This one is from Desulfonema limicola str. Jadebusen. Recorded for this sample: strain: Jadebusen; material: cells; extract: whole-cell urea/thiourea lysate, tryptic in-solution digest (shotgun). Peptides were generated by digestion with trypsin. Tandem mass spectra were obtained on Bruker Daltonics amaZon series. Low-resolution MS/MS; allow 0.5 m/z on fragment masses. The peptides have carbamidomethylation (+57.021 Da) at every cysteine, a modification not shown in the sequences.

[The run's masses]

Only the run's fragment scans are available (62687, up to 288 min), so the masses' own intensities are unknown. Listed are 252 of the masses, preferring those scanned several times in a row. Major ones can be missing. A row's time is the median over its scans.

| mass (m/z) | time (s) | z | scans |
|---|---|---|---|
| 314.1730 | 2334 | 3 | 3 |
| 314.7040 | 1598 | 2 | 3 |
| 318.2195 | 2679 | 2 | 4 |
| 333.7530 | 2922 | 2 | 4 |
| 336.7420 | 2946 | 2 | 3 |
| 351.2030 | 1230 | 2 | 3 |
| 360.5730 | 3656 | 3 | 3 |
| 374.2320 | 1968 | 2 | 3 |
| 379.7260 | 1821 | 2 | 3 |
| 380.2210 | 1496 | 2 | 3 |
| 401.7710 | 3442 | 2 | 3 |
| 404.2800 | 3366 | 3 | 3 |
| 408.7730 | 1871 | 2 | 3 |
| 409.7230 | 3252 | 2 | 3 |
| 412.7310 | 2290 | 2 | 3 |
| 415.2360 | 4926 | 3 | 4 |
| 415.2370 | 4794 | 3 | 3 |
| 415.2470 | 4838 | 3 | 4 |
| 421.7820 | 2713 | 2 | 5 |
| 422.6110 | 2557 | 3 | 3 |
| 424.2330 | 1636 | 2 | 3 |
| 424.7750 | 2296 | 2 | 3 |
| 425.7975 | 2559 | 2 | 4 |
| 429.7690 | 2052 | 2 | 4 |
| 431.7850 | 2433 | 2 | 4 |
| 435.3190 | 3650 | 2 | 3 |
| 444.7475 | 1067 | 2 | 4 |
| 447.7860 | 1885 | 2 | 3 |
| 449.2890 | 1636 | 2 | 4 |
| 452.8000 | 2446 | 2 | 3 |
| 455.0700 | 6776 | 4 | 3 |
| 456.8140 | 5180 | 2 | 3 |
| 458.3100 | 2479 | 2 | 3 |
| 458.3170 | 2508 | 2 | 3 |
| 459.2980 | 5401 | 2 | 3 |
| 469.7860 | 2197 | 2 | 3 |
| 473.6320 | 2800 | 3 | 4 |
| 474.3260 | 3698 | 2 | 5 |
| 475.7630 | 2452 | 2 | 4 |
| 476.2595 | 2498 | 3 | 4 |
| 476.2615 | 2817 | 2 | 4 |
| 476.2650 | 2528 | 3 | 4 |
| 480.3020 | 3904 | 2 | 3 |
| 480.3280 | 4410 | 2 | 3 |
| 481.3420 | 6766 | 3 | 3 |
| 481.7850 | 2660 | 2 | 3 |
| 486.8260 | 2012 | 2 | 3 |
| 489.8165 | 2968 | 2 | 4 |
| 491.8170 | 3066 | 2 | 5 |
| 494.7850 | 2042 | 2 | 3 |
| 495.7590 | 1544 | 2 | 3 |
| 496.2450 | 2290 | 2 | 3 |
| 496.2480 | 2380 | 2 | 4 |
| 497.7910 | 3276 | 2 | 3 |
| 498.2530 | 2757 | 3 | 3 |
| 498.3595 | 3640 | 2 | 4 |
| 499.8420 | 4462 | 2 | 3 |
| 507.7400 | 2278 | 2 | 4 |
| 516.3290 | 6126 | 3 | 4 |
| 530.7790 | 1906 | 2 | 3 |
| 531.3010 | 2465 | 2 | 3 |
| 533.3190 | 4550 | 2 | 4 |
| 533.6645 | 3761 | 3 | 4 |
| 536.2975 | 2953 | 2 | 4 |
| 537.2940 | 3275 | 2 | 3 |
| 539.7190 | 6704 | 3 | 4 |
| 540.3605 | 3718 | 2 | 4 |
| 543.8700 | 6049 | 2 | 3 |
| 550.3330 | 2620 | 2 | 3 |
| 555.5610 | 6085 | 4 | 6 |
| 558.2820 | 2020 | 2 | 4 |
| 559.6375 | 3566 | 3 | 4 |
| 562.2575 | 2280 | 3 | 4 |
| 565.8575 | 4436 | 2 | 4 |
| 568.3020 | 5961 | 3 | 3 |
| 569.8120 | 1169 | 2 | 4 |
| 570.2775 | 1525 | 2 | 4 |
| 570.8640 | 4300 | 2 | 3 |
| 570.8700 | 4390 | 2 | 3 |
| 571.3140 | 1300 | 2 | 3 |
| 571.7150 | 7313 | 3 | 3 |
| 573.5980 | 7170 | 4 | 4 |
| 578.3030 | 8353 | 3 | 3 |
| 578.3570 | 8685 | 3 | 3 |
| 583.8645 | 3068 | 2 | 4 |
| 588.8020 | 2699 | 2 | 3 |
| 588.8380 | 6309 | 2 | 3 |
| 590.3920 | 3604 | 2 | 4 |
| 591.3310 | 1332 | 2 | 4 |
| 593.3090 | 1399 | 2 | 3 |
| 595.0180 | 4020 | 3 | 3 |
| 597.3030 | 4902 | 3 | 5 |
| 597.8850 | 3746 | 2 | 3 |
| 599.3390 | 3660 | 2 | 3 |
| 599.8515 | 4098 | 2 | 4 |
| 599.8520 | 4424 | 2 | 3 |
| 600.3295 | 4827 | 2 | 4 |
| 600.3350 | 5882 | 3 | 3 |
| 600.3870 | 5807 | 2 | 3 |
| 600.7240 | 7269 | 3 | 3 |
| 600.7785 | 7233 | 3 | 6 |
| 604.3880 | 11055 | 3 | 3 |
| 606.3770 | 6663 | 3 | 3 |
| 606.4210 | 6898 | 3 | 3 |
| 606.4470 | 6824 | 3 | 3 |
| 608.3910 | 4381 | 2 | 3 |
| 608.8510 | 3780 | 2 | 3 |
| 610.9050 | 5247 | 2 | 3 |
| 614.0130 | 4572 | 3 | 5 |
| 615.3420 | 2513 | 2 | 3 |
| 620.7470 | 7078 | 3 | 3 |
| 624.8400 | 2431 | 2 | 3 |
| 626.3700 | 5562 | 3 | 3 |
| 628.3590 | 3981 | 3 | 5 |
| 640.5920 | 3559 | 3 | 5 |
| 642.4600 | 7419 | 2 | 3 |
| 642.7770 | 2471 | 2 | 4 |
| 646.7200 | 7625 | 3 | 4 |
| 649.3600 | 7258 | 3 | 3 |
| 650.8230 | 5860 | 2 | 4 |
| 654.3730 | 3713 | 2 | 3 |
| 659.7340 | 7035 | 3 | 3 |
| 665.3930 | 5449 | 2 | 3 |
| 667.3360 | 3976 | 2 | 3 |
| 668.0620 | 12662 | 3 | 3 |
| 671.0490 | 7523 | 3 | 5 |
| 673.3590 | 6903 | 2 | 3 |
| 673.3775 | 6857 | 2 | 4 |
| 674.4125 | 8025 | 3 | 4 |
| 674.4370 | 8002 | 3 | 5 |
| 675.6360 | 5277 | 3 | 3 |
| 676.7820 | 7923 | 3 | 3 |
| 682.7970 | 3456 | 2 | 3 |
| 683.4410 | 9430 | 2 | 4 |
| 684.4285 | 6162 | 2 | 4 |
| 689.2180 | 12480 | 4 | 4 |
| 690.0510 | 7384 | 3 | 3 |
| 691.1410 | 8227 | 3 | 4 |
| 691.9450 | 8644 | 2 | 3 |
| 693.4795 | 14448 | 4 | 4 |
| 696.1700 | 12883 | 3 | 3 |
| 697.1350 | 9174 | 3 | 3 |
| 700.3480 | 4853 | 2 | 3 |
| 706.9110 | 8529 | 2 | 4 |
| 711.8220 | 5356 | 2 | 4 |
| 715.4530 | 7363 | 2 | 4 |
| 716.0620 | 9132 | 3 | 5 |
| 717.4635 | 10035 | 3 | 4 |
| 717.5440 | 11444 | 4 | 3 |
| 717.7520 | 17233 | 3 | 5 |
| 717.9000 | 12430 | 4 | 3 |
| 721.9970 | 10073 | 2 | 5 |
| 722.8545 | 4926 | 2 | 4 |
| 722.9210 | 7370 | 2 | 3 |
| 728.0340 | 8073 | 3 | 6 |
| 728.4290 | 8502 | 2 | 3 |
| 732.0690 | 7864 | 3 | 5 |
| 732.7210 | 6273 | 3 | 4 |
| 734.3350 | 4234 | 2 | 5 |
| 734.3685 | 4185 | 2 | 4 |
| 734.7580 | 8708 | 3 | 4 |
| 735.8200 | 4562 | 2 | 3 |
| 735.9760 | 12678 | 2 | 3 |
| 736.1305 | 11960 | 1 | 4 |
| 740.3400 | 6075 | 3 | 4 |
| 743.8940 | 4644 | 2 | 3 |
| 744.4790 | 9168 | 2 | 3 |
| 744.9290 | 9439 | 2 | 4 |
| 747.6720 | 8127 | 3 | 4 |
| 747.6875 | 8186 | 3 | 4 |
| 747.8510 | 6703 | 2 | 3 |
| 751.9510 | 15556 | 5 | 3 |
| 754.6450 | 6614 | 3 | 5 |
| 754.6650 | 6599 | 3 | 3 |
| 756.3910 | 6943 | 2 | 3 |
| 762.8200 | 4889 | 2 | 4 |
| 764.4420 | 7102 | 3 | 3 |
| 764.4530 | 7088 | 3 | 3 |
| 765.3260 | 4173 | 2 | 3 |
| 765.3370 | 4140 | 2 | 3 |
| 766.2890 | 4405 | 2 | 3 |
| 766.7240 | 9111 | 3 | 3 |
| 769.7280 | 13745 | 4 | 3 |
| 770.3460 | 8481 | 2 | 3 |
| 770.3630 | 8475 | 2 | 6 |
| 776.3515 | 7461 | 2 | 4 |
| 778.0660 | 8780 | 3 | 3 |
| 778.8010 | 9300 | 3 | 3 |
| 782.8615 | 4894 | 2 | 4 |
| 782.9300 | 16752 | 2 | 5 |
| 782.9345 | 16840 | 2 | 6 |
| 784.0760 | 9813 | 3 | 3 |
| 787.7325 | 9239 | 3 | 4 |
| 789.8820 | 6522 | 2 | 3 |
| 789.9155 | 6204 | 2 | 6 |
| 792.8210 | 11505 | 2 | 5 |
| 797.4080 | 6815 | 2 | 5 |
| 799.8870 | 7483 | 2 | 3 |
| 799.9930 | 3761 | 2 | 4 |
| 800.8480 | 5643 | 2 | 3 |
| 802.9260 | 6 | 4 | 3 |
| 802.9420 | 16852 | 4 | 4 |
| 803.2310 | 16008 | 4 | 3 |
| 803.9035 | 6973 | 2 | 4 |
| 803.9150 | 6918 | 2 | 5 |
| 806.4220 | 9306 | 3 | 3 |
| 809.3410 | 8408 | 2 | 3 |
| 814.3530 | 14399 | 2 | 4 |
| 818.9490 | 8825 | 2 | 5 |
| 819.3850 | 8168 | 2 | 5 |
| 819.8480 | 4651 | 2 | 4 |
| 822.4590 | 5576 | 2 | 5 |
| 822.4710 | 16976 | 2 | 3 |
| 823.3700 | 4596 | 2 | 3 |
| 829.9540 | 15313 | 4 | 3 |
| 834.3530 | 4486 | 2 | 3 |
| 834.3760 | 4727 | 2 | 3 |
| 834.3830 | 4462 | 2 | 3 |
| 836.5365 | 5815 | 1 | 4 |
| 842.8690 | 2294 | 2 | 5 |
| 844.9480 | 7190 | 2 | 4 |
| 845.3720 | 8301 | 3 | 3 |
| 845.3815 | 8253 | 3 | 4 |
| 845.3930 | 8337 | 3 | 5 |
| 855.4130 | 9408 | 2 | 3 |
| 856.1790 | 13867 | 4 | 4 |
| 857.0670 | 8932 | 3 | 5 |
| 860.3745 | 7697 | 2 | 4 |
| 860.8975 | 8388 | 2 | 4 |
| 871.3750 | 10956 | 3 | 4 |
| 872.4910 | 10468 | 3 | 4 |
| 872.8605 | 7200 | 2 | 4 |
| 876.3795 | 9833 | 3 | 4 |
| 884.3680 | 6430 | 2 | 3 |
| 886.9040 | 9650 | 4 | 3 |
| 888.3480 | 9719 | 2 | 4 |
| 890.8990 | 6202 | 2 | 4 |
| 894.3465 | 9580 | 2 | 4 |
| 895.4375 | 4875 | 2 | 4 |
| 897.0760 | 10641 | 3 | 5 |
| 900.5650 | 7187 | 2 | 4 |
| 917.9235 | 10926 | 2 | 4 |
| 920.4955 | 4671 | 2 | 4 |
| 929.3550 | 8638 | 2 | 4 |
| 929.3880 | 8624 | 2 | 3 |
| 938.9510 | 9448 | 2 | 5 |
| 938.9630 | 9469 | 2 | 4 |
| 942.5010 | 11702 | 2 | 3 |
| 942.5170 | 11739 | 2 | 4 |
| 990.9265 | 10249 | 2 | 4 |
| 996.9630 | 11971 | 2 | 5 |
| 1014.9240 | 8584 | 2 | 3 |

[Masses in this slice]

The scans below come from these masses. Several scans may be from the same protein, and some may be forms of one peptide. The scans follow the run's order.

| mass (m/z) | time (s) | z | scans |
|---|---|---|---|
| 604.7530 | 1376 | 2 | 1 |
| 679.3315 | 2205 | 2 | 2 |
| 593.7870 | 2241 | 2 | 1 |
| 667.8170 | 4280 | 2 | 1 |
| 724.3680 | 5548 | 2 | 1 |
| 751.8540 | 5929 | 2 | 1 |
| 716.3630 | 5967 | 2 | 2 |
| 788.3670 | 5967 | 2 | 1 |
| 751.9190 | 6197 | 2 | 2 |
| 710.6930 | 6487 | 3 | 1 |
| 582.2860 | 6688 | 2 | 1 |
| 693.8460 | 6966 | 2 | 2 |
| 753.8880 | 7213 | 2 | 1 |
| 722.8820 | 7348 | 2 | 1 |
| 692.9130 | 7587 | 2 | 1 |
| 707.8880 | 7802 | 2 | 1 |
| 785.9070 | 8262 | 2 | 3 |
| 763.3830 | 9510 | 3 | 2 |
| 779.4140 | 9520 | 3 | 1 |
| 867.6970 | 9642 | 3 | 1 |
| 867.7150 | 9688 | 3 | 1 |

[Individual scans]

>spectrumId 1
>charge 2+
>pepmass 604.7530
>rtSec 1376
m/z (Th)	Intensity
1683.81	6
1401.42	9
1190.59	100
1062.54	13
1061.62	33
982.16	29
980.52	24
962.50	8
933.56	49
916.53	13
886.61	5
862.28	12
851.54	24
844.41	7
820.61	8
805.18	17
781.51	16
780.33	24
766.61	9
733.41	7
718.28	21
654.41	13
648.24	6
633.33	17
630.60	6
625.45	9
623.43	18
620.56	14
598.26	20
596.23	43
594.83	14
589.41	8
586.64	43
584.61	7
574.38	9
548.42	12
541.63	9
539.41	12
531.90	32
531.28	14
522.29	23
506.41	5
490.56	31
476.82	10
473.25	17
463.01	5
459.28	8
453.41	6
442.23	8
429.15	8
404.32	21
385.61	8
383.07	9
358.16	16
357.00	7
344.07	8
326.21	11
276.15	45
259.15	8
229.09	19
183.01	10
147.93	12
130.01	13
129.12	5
Shortlist:
- LDEACESGAKE, secure, 99%
Peaks accounted for:
933.56 b9
276.15 y2
596.23 parent-H2O++
1061.62 b10
490.56 y9++
851.54 y8
780.33 y7
980.52 y9
404.32 y4
718.28 b6
229.09 b2
805.18 b7
473.25 y5-H2O
358.16 b3
620.56 y6
531.28 b10++
130.01 y1-H2O
1062.54 b10 13C
147.93 y1
862.28 b8
548.42 y10++
539.41 y10-H2O++
429.15 b4
589.41 b5
962.50 y9-H2O
259.15 y2-NH3
844.41 b8-H2O

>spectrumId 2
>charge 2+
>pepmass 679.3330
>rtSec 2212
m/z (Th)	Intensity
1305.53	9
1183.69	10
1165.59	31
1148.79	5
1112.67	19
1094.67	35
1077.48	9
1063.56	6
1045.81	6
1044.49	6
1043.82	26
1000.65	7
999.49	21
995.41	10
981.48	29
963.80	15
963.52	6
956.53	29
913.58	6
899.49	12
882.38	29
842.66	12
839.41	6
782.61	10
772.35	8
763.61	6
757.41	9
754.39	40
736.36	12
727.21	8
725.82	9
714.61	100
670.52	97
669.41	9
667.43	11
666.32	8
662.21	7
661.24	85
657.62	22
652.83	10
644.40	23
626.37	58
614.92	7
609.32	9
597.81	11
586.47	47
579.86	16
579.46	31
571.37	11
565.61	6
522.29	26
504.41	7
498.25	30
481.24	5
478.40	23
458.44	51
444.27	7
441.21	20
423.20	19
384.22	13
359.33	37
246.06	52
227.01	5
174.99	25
Shortlist:
- EANSGGQGAQVLAR, secure, 99%
Peaks accounted for:
714.61 y7
670.52 parent-H2O++
626.37 b7-H2O
246.06 y2
458.44 y4
586.47 y5
754.39 b9-H2O
359.33 y3
1094.67 b12-H2O
579.46 y12++
1165.59 b13-H2O
498.25 b6-H2O
956.53 y10
981.48 b11-H2O
882.38 b10-H2O
1043.82 y11
174.99 y1
644.40 b7
657.62 y6
999.49 b11
441.21 b5-H2O
1112.67 b12
384.22 b4-H2O
842.66 y8
899.49 y9
1183.69 b13
772.35 b9
1000.65 b11 13C
614.92 y13++

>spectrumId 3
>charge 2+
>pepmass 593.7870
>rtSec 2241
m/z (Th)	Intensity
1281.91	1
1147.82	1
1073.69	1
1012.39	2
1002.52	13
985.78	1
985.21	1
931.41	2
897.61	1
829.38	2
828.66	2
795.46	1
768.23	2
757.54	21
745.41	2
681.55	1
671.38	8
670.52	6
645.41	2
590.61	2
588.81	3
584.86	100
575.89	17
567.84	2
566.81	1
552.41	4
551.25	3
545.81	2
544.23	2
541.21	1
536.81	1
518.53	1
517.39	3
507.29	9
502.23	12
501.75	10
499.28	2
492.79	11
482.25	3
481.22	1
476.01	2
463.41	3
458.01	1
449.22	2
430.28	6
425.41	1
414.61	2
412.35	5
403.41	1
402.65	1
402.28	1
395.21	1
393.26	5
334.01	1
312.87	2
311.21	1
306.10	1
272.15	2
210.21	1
Shortlist:
- IASSASYNSMR, secure, 99%
Peaks accounted for:
584.86 parent-H2O++
757.54 y6
1002.52 y9
492.79 y9-H2O++
501.75 y9++
507.29 y4
430.28 b5
670.52 y5
412.35 b5-H2O
393.26 y3
517.39 b6
449.22 y8-H2O++
272.15 b3

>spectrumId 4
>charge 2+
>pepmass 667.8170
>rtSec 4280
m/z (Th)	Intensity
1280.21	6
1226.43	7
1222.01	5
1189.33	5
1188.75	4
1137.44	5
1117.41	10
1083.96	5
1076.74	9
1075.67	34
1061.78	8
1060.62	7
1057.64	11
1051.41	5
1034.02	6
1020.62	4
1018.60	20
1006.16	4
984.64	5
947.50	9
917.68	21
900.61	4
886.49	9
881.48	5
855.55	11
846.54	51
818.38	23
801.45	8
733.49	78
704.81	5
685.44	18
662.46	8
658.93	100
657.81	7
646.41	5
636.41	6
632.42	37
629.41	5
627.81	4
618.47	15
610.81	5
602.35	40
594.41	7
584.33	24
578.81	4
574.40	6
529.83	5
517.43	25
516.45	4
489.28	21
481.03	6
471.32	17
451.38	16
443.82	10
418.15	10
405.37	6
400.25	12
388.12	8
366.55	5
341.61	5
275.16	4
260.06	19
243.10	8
Shortlist:
- VCGTAITDELQK, secure, 99%
Peaks accounted for:
658.93 parent-H2O++
733.49 y6
846.54 y7
602.35 b6
632.42 y5
1075.67 y10
517.43 y4
584.33 b6-H2O
818.38 b8
917.68 y8
489.28 b5
1018.60 y9
260.06 b2
685.44 b7-H2O
471.32 b5-H2O
618.47 y11++
400.25 b4-H2O
1057.64 y10-H2O
418.15 b4
1076.74 y10 13C
947.50 b9
801.45 b8-NH3
1060.62 b10
574.40 a6
1188.75 b11
275.16 y2
900.61 y8-NH3

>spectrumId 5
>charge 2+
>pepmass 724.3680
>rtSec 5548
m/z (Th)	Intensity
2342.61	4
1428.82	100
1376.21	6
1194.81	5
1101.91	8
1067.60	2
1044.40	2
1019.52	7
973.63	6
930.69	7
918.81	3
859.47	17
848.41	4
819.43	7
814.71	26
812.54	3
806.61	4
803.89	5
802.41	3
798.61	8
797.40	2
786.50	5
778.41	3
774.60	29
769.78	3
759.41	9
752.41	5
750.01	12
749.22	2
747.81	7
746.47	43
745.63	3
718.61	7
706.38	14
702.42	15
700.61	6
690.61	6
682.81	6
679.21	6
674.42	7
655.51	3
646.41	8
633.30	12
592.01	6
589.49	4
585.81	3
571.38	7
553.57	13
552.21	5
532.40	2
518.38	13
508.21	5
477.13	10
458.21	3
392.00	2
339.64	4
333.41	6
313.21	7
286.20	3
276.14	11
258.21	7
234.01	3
Shortlist:
- SMGAEIIIDNAGEK, secure, 99%
Peaks accounted for:
746.47 y7
859.47 y8
702.42 b7
518.38 y5
633.30 y6
276.14 b3 or y2
930.69 b9
674.42 a7
571.38 b6-H2O
333.41 y3
589.49 b6
458.21 b5-H2O
797.40 b8-H2O

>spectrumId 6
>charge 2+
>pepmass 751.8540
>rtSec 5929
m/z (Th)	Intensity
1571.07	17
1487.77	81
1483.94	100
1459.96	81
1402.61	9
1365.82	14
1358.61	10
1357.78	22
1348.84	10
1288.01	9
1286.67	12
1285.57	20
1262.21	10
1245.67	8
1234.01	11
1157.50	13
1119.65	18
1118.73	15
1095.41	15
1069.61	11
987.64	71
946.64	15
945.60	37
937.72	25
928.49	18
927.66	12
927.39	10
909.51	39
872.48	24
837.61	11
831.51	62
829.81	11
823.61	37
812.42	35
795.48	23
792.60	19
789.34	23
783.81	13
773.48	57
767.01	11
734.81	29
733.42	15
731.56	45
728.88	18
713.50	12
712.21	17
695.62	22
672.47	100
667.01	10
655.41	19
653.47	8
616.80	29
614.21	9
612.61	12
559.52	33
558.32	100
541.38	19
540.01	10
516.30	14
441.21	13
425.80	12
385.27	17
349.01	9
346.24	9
Shortlist:
- N[+0.9840]GVIMDVTNPDQAK, probable, 90%
Peaks accounted for:
558.32 y5
672.47 y6
987.64 y9
831.51 b8
773.48 y7
945.60 b9
872.48 y8
1285.57 b12
655.41 y6-NH3
541.38 y5-NH3
928.49 b9-NH3
385.27 b4
946.64 b9 13C
1118.73 y10
516.30 b5
1157.50 b11
1286.67 b12 13C
713.50 b7-NH3
927.66 b9-H2O
614.21 b6-NH3
346.24 y3

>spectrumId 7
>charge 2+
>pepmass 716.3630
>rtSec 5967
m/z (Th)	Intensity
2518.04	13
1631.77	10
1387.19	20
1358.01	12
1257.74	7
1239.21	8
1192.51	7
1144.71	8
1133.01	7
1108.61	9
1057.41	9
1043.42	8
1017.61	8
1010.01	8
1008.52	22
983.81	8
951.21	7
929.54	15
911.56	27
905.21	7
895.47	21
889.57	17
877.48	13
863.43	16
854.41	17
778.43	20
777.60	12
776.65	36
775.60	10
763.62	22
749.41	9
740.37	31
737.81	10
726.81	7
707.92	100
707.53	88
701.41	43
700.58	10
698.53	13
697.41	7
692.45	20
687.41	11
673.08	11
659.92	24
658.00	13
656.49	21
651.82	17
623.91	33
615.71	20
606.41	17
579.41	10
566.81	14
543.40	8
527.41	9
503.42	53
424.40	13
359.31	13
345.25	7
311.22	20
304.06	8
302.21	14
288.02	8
Shortlist:
- AIDDQLCINTIR, secure, 99%
Peaks accounted for:
707.53 parent-H2O++
503.42 y4
776.65 y6
911.56 b8-H2O
656.49 b6
889.57 y7
929.54 b8
566.81 y9++
777.60 y6 13C
1017.61 y8
1144.71 b10
543.40 b5
1257.74 b11

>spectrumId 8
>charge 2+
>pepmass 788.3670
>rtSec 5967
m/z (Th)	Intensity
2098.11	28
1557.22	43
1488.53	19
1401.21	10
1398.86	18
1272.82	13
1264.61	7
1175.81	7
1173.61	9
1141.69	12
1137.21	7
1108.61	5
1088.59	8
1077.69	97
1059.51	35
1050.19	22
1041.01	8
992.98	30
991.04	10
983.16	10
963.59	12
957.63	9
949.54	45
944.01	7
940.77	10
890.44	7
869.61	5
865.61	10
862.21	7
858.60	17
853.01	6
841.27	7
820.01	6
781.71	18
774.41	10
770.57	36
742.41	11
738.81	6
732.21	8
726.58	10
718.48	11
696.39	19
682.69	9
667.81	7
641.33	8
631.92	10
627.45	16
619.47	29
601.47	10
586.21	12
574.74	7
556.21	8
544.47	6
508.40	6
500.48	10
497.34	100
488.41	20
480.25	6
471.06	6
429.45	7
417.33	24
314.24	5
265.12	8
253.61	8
Shortlist:
- IAENAGACAVMALER, secure, 99%
Peaks accounted for:
1077.69 y10
949.54 y8
619.47 y5
417.33 y3
488.41 y4
696.39 y13++
858.60 b9
627.45 b7
1272.82 b13
1141.69 b12-H2O
718.48 y6
601.47 y5-H2O
631.92 y12++
957.63 b10
1088.59 b11
732.21 y14++
314.24 b3

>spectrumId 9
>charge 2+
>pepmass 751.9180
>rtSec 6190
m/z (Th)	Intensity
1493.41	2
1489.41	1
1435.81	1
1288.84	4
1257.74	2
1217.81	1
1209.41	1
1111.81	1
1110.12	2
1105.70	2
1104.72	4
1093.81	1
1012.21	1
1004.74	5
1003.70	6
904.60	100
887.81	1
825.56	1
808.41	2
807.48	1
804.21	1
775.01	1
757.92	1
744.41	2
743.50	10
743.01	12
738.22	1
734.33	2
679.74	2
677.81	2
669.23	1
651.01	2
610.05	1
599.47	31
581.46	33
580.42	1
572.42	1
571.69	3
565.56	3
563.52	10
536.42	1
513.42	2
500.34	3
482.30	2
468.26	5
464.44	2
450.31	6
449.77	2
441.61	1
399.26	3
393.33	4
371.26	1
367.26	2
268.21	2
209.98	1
Shortlist:
- LTALTVPQGGTAFAR, secure, 99%
Peaks accounted for:
904.60 y9
581.46 b6-H2O
599.47 b6
743.01 parent-H2O++
1003.70 y10
1004.74 y10 13C
393.33 y3
1104.72 y11
1288.84 y13
565.56 y5
399.26 b4
571.69 a6
500.34 b5
464.44 y4
1105.70 y11 13C

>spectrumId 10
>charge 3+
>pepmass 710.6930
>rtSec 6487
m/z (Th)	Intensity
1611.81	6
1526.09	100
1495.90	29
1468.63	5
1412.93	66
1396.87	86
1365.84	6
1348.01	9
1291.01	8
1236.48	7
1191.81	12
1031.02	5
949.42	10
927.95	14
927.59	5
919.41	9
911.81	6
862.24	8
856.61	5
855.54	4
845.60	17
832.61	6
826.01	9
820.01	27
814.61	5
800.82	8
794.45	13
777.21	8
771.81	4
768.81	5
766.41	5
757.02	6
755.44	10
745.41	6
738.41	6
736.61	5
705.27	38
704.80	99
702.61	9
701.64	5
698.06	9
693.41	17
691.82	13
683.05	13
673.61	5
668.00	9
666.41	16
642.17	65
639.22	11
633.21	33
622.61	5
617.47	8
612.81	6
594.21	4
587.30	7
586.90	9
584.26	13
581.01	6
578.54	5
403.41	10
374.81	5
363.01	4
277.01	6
Shortlist:
- EFSQIIENHGQVMNNLTR, secure, 99%
Peaks accounted for:
1526.09 y13
704.80 parent-H2O+++
1412.93 y12
642.17 y11++ or b11++
633.21 b11-H2O++ or y11-H2O++
820.01 y14++
683.05 b12-H2O++
691.82 b12++
668.00 y17+++
698.06 y12-H2O++
617.47 y5
587.30 b5-H2O
277.01 b2
374.81 y6++
927.59 y16++
578.54 b10++
814.61 b14++

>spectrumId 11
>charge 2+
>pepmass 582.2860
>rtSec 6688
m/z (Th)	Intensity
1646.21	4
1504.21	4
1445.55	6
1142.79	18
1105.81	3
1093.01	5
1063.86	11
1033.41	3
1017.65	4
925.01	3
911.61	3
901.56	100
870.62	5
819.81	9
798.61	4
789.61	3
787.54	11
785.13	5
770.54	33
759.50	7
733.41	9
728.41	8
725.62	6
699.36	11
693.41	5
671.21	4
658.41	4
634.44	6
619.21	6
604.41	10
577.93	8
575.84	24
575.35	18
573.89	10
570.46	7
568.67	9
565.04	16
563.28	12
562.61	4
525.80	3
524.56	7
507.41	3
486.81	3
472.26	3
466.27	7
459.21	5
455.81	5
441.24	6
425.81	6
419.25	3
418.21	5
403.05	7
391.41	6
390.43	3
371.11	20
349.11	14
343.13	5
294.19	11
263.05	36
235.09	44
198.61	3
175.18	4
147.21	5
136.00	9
Shortlist:
- VYMAEEFFK, probable, 95%
Peaks accounted for:
901.56 y7
235.09 a2
263.05 b2
770.54 y6
294.19 y2
699.36 y5
136.00 immonium Y
570.46 y4
441.24 y3
147.21 y1
870.62 b7
1017.65 b8

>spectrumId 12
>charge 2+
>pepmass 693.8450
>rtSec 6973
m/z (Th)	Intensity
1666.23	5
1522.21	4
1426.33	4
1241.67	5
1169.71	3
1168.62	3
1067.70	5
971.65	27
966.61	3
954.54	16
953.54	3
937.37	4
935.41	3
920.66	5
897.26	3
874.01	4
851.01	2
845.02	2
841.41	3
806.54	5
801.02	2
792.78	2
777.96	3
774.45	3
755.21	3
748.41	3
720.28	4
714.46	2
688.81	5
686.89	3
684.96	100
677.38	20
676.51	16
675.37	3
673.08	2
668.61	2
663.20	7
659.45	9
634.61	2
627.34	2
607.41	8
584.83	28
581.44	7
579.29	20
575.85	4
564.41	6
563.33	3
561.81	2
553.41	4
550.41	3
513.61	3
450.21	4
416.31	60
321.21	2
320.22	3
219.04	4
Shortlist:
- AFTFNINYPGDK, secure, 99%
Peaks accounted for:
684.96 parent-H2O++
416.31 y4
584.83 y10++
971.65 b8
677.38 b6-NH3
579.29 y5
676.51 b6-H2O or y6-NH3
954.54 b8-NH3
581.44 b5
564.41 b5-NH3
920.66 y8
1067.70 y9
806.54 y7
553.41 a5
953.54 b8-H2O
320.22 b3
1168.62 y10
563.33 b5-H2O
675.37 y6-H2O
1169.71 y10 13C

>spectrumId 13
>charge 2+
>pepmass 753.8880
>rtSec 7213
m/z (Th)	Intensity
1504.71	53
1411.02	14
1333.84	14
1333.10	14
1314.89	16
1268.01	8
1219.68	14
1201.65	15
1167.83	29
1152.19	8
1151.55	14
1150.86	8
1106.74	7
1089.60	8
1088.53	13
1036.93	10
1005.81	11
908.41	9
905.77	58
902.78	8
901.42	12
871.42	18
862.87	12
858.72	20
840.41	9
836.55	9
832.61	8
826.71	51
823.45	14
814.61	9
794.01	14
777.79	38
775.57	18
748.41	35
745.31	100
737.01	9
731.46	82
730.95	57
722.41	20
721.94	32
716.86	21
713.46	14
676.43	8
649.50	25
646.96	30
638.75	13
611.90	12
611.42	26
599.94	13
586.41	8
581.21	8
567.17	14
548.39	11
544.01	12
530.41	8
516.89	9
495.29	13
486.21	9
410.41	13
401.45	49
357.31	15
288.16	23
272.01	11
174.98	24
Shortlist:
- TLAANMQQTFLIR, secure, 99%
Peaks accounted for:
745.31 parent-H2O++
905.77 y7
401.45 y3
777.79 y6
646.96 y11++
611.42 y10++
649.50 y5
288.16 y2
858.72 b8
1314.89 b12-H2O
1201.65 b11-H2O
357.31 b4
713.46 b7-NH3
1219.68 b11
1088.53 b10-H2O
548.39 y4
1036.93 y8
840.41 b8-H2O
1150.86 y9
530.41 y4-H2O
1106.74 b10

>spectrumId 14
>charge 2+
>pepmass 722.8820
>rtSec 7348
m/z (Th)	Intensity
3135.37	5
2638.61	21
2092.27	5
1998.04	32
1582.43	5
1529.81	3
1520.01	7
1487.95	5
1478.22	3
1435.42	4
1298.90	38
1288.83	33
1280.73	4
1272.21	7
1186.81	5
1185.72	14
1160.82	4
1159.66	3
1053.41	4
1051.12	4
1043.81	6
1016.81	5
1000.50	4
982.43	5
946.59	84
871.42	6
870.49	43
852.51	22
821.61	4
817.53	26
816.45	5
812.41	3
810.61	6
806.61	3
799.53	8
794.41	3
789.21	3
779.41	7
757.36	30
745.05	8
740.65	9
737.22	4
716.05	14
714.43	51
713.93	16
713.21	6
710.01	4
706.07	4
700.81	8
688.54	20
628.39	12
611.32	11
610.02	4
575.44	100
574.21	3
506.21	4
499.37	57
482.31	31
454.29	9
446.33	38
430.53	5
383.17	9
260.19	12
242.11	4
Shortlist:
- GVENVEEIEWLK, secure, 99%
Peaks accounted for:
575.44 y4
946.59 y7
499.37 b5
870.49 b8
1298.90 b11
446.33 y3
1288.83 y10
482.31 b5-NH3
757.36 b7
817.53 y6
852.51 b8-H2O
688.54 y5
713.93 parent-H2O++
1185.72 b10
260.19 y2
628.39 b6
611.32 b6-NH3
383.17 b4-NH3
799.53 y6-H2O
871.42 b8 13C
1186.81 b10 13C
982.43 b9-NH3
1280.73 b11-H2O
1159.66 y9

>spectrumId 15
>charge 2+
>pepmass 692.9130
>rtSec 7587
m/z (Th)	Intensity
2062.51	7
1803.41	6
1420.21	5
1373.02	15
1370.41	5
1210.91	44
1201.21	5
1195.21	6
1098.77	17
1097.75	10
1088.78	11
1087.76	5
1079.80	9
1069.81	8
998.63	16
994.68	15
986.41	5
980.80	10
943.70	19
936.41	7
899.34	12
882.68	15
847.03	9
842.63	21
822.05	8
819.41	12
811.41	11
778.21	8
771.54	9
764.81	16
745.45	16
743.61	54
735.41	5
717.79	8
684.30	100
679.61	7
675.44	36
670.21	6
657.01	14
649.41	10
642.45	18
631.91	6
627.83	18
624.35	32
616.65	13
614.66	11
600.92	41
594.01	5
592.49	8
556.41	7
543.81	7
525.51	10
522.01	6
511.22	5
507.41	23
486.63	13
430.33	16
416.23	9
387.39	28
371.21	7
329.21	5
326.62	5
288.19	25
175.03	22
Shortlist:
- ALLGSTVEQVVLR, secure, 99%
Peaks accounted for:
684.30 parent-H2O++
743.61 y6
1210.91 b12
600.92 y11++
624.35 b7-H2O
387.39 y3
288.19 y2
842.63 y7
943.70 y8
642.45 b7
998.63 b10
486.63 y4
614.66 y5
525.51 b6-H2O
1097.75 b11
980.80 b10-H2O
771.54 b8
1079.80 b11-H2O
1069.81 y10-H2O or a11
1087.76 y10

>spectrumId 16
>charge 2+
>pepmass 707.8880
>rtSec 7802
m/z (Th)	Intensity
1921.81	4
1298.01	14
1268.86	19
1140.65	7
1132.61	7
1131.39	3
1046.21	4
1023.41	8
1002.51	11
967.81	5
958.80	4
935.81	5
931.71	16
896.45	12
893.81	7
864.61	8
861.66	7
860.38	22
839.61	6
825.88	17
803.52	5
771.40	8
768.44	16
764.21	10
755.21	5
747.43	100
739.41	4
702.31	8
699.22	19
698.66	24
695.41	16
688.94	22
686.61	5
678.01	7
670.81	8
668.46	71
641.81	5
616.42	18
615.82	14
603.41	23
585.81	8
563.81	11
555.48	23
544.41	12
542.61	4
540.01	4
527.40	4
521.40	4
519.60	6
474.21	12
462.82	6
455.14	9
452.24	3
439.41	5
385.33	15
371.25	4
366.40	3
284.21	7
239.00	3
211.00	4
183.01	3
Shortlist:
- LAVEAALPMGWEK, secure, 99%
Peaks accounted for:
747.43 y6
668.46 b7
698.66 parent-H2O++
555.48 b6
860.38 y7
1268.86 b12
931.71 y8
385.33 a4
615.82 y11++
896.45 b9
1002.51 y9
284.21 b3
527.40 a6

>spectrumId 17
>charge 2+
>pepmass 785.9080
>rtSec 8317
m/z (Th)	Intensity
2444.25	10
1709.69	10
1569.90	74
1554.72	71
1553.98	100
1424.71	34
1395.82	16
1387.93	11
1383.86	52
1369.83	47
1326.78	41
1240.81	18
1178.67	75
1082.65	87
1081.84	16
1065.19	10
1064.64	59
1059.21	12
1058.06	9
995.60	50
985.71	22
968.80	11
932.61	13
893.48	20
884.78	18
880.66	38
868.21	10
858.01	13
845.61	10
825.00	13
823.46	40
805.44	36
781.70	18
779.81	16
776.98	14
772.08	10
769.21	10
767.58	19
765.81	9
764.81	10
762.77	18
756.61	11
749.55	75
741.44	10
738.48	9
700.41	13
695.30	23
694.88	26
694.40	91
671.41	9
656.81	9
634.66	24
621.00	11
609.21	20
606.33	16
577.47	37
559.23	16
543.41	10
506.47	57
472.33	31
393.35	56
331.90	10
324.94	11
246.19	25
Shortlist:
- AIFSASDMNGALFVK, secure, 99%
Peaks accounted for:
1178.67 b12
1064.64 y10-NH3
506.47 y4
393.35 y3
823.46 b8
577.47 y5
805.44 b8-H2O
1424.71 b14
472.33 b5-H2O
246.19 y2
634.66 y6
559.23 b6-H2O
776.98 parent-H2O++
741.44 y14-H2O++

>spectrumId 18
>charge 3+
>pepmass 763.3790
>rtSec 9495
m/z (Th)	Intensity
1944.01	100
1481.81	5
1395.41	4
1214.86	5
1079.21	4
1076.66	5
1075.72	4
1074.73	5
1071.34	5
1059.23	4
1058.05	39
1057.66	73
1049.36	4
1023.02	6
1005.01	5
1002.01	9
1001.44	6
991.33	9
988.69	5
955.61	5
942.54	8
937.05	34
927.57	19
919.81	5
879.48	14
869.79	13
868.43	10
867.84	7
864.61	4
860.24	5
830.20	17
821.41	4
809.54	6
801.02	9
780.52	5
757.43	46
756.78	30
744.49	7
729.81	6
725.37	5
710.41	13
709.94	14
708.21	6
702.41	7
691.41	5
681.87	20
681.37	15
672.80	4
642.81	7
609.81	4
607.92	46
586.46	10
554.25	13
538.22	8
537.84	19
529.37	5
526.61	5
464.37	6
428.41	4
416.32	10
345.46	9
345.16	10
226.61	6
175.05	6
Shortlist:
- DHGMIPLYFPEDDQTLAGIR, secure, 99%
Peaks accounted for:
1944.01 b17
1057.66 b19++
757.43 parent-H2O+++
607.92 y11++
937.05 b16++
756.78 b13-H2O++
927.57 b8
537.84 b9++
830.20 b14++
681.37 y12++
554.25 b5
416.32 y4
868.43 y15++
586.46 b10++
345.16 y3
464.37 b8++
175.05 y1
988.69 y9
529.37 y5
725.37 y19+++
1074.73 b9
1214.86 y11
1075.72 b9 13C

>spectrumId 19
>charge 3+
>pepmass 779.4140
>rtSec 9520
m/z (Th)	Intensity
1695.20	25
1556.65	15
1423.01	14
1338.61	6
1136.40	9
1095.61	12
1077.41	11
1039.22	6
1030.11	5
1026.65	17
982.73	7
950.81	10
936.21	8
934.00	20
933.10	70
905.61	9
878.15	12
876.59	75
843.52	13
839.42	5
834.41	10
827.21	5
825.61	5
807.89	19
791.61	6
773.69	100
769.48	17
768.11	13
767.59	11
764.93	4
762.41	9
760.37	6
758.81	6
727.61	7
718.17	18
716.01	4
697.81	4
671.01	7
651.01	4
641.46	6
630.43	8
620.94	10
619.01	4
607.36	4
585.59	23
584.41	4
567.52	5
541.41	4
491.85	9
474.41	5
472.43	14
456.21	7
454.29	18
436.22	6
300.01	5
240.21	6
Shortlist: none found

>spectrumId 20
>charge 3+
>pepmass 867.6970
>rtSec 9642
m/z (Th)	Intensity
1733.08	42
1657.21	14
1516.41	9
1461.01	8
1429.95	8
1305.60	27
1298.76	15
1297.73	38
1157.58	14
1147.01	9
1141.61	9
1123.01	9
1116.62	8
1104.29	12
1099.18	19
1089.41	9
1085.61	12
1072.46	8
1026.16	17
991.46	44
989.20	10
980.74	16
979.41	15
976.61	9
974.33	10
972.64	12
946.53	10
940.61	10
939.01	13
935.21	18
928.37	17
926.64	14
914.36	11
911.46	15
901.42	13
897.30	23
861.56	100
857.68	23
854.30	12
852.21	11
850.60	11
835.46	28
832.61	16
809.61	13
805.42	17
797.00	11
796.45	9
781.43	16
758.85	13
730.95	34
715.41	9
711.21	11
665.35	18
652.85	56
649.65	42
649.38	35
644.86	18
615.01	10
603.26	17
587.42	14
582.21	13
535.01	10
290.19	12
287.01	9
Shortlist:
- SHGAIVENAMMYPDGTFDLFDDR, probable, 90%
Peaks accounted for:
652.85 b12++
649.65 y11++
1297.73 y11
730.95 y12++
897.30 y15++
1099.18 b20++
665.35 y5
1298.76 y11 13C
911.46 b17++
758.85 b14++
1085.61 y9
290.19 y2
1141.61 b11
796.45 y13++

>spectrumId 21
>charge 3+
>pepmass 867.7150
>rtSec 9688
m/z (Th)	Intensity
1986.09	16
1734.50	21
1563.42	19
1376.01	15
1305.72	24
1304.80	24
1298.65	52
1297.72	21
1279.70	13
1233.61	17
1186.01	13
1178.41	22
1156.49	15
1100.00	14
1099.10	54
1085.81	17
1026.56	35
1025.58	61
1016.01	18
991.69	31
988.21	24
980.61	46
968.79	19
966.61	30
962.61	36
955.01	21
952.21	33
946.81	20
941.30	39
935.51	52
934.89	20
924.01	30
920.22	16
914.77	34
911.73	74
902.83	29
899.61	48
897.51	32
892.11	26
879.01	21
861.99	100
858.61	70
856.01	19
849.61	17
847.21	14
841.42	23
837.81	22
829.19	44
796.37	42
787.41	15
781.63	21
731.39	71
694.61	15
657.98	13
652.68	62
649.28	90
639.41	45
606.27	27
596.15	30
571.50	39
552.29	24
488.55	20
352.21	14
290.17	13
The same precursor as scan 20. Recurring here: that scan's b12++, b17++, b20++, y2, y11, y11++, y13++ and y15++.
Shortlist:
- SHGAIVENAMMYPDGTFDLFDDR, secure, 99%
Peaks accounted for:
649.28 y11++
911.73 b17++
652.68 b12++
1025.58 b19++
1099.10 b20++
796.37 y13++
571.50 b11++
897.51 y15++
902.83 b17-H2O++ or b17-NH3++
1305.72 b12 13C
1304.80 b12
552.29 y4
837.81 b16++
1297.72 y11
968.79 b18++
1156.49 b21++
787.41 b15++ or y13-H2O++
290.17 y2

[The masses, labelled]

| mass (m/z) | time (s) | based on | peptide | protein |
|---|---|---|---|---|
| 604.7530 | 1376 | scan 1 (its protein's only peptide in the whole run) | LDEACESGAKE | Uncharacterized protein (A0A975B3P2) (rests on one peptide) |
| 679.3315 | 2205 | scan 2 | EANSGGQGAQVLAR | aor1 |
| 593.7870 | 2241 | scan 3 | IASSASYNSMR | Amino acid-binding ACT domain-containing protein (A0A975B518) |
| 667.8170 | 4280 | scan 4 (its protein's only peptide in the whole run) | VCGTAITDELQK | metF (rests on one peptide) |
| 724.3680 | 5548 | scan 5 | SMGAEIIIDNAGEK | pepT |
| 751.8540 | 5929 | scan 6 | N[+0.9840]GVIMDVTNPDQAK | pdxS |
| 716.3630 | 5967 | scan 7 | AIDDQLCINTIR | tkt |
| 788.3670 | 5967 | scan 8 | IAENAGACAVMALER | pdxS |
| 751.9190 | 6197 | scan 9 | LTALTVPQGGTAFAR | Immunoglobulin-like fold-containing (A0A975B4D1) |
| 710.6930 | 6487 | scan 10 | EFSQIIENHGQVMNNLTR | pckA |
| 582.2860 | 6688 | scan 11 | VYMAEEFFK | Rhodanese-like domain-containing protein (A0A975B7S6) |
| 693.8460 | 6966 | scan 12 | AFTFNINYPGDK | Immunoglobulin-like fold-containing (A0A975B4D1) |
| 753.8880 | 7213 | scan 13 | TLAANMQQTFLIR | Rhodanese-like domain-containing protein (A0A975B7S6) |
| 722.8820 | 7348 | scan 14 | GVENVEEIEWLK | Immunoglobulin-like fold-containing (A0A975B4D1) |
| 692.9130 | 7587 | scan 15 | ALLGSTVEQVVLR | Universal stress protein A (A0A975GIH0) |
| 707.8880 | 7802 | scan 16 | LAVEAALPMGWEK | tkt |
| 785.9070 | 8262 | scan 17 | AIFSASDMNGALFVK | Immunoglobulin-like fold-containing (A0A975B4D1) |
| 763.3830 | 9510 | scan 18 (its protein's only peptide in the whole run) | DHGMIPLYFPEDDQTLAGIR | Trimethylamine methyltransferase (A0A975BC13) (rests on one peptide) |
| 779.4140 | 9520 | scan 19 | unknown | - |
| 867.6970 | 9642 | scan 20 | SHGAIVENAMMYPDGTFDLFDDR | pckA |
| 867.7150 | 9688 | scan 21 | SHGAIVENAMMYPDGTFDLFDDR | pckA |

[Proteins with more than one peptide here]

- Scans 6 and 8: 2 peptides of Pyridoxal 5'-phosphate synthase subunit PdxS (pdxS, A0A975GHM7). These scans cover residues 16-44 of its 289 residues.
- Scans 7 and 16: 2 peptides of Transketolase (tkt, A0A975BEH1). These scans cover residues 10-21 and 618-630 of its 673 residues.
- Scans 9, 12, 14 and 17: 4 peptides of Immunoglobulin-like fold-containing (dnl_07820, A0A975B4D1). These scans cover residues 70-81, 358-372, 934-948 and 960-971 of its 1130 residues.
- Scans 10, 20 and 21: 2 peptides of Phosphoenolpyruvate carboxykinase (ATP) (pckA, A0A975GEF4). These scans cover residues 6-23 and 308-330 of its 547 residues.
- Scans 11 and 13: 2 peptides of Rhodanese-like domain-containing protein (dnl_27060, A0A975B7S6). These scans cover residues 294-306 and 514-522 of its 560 residues.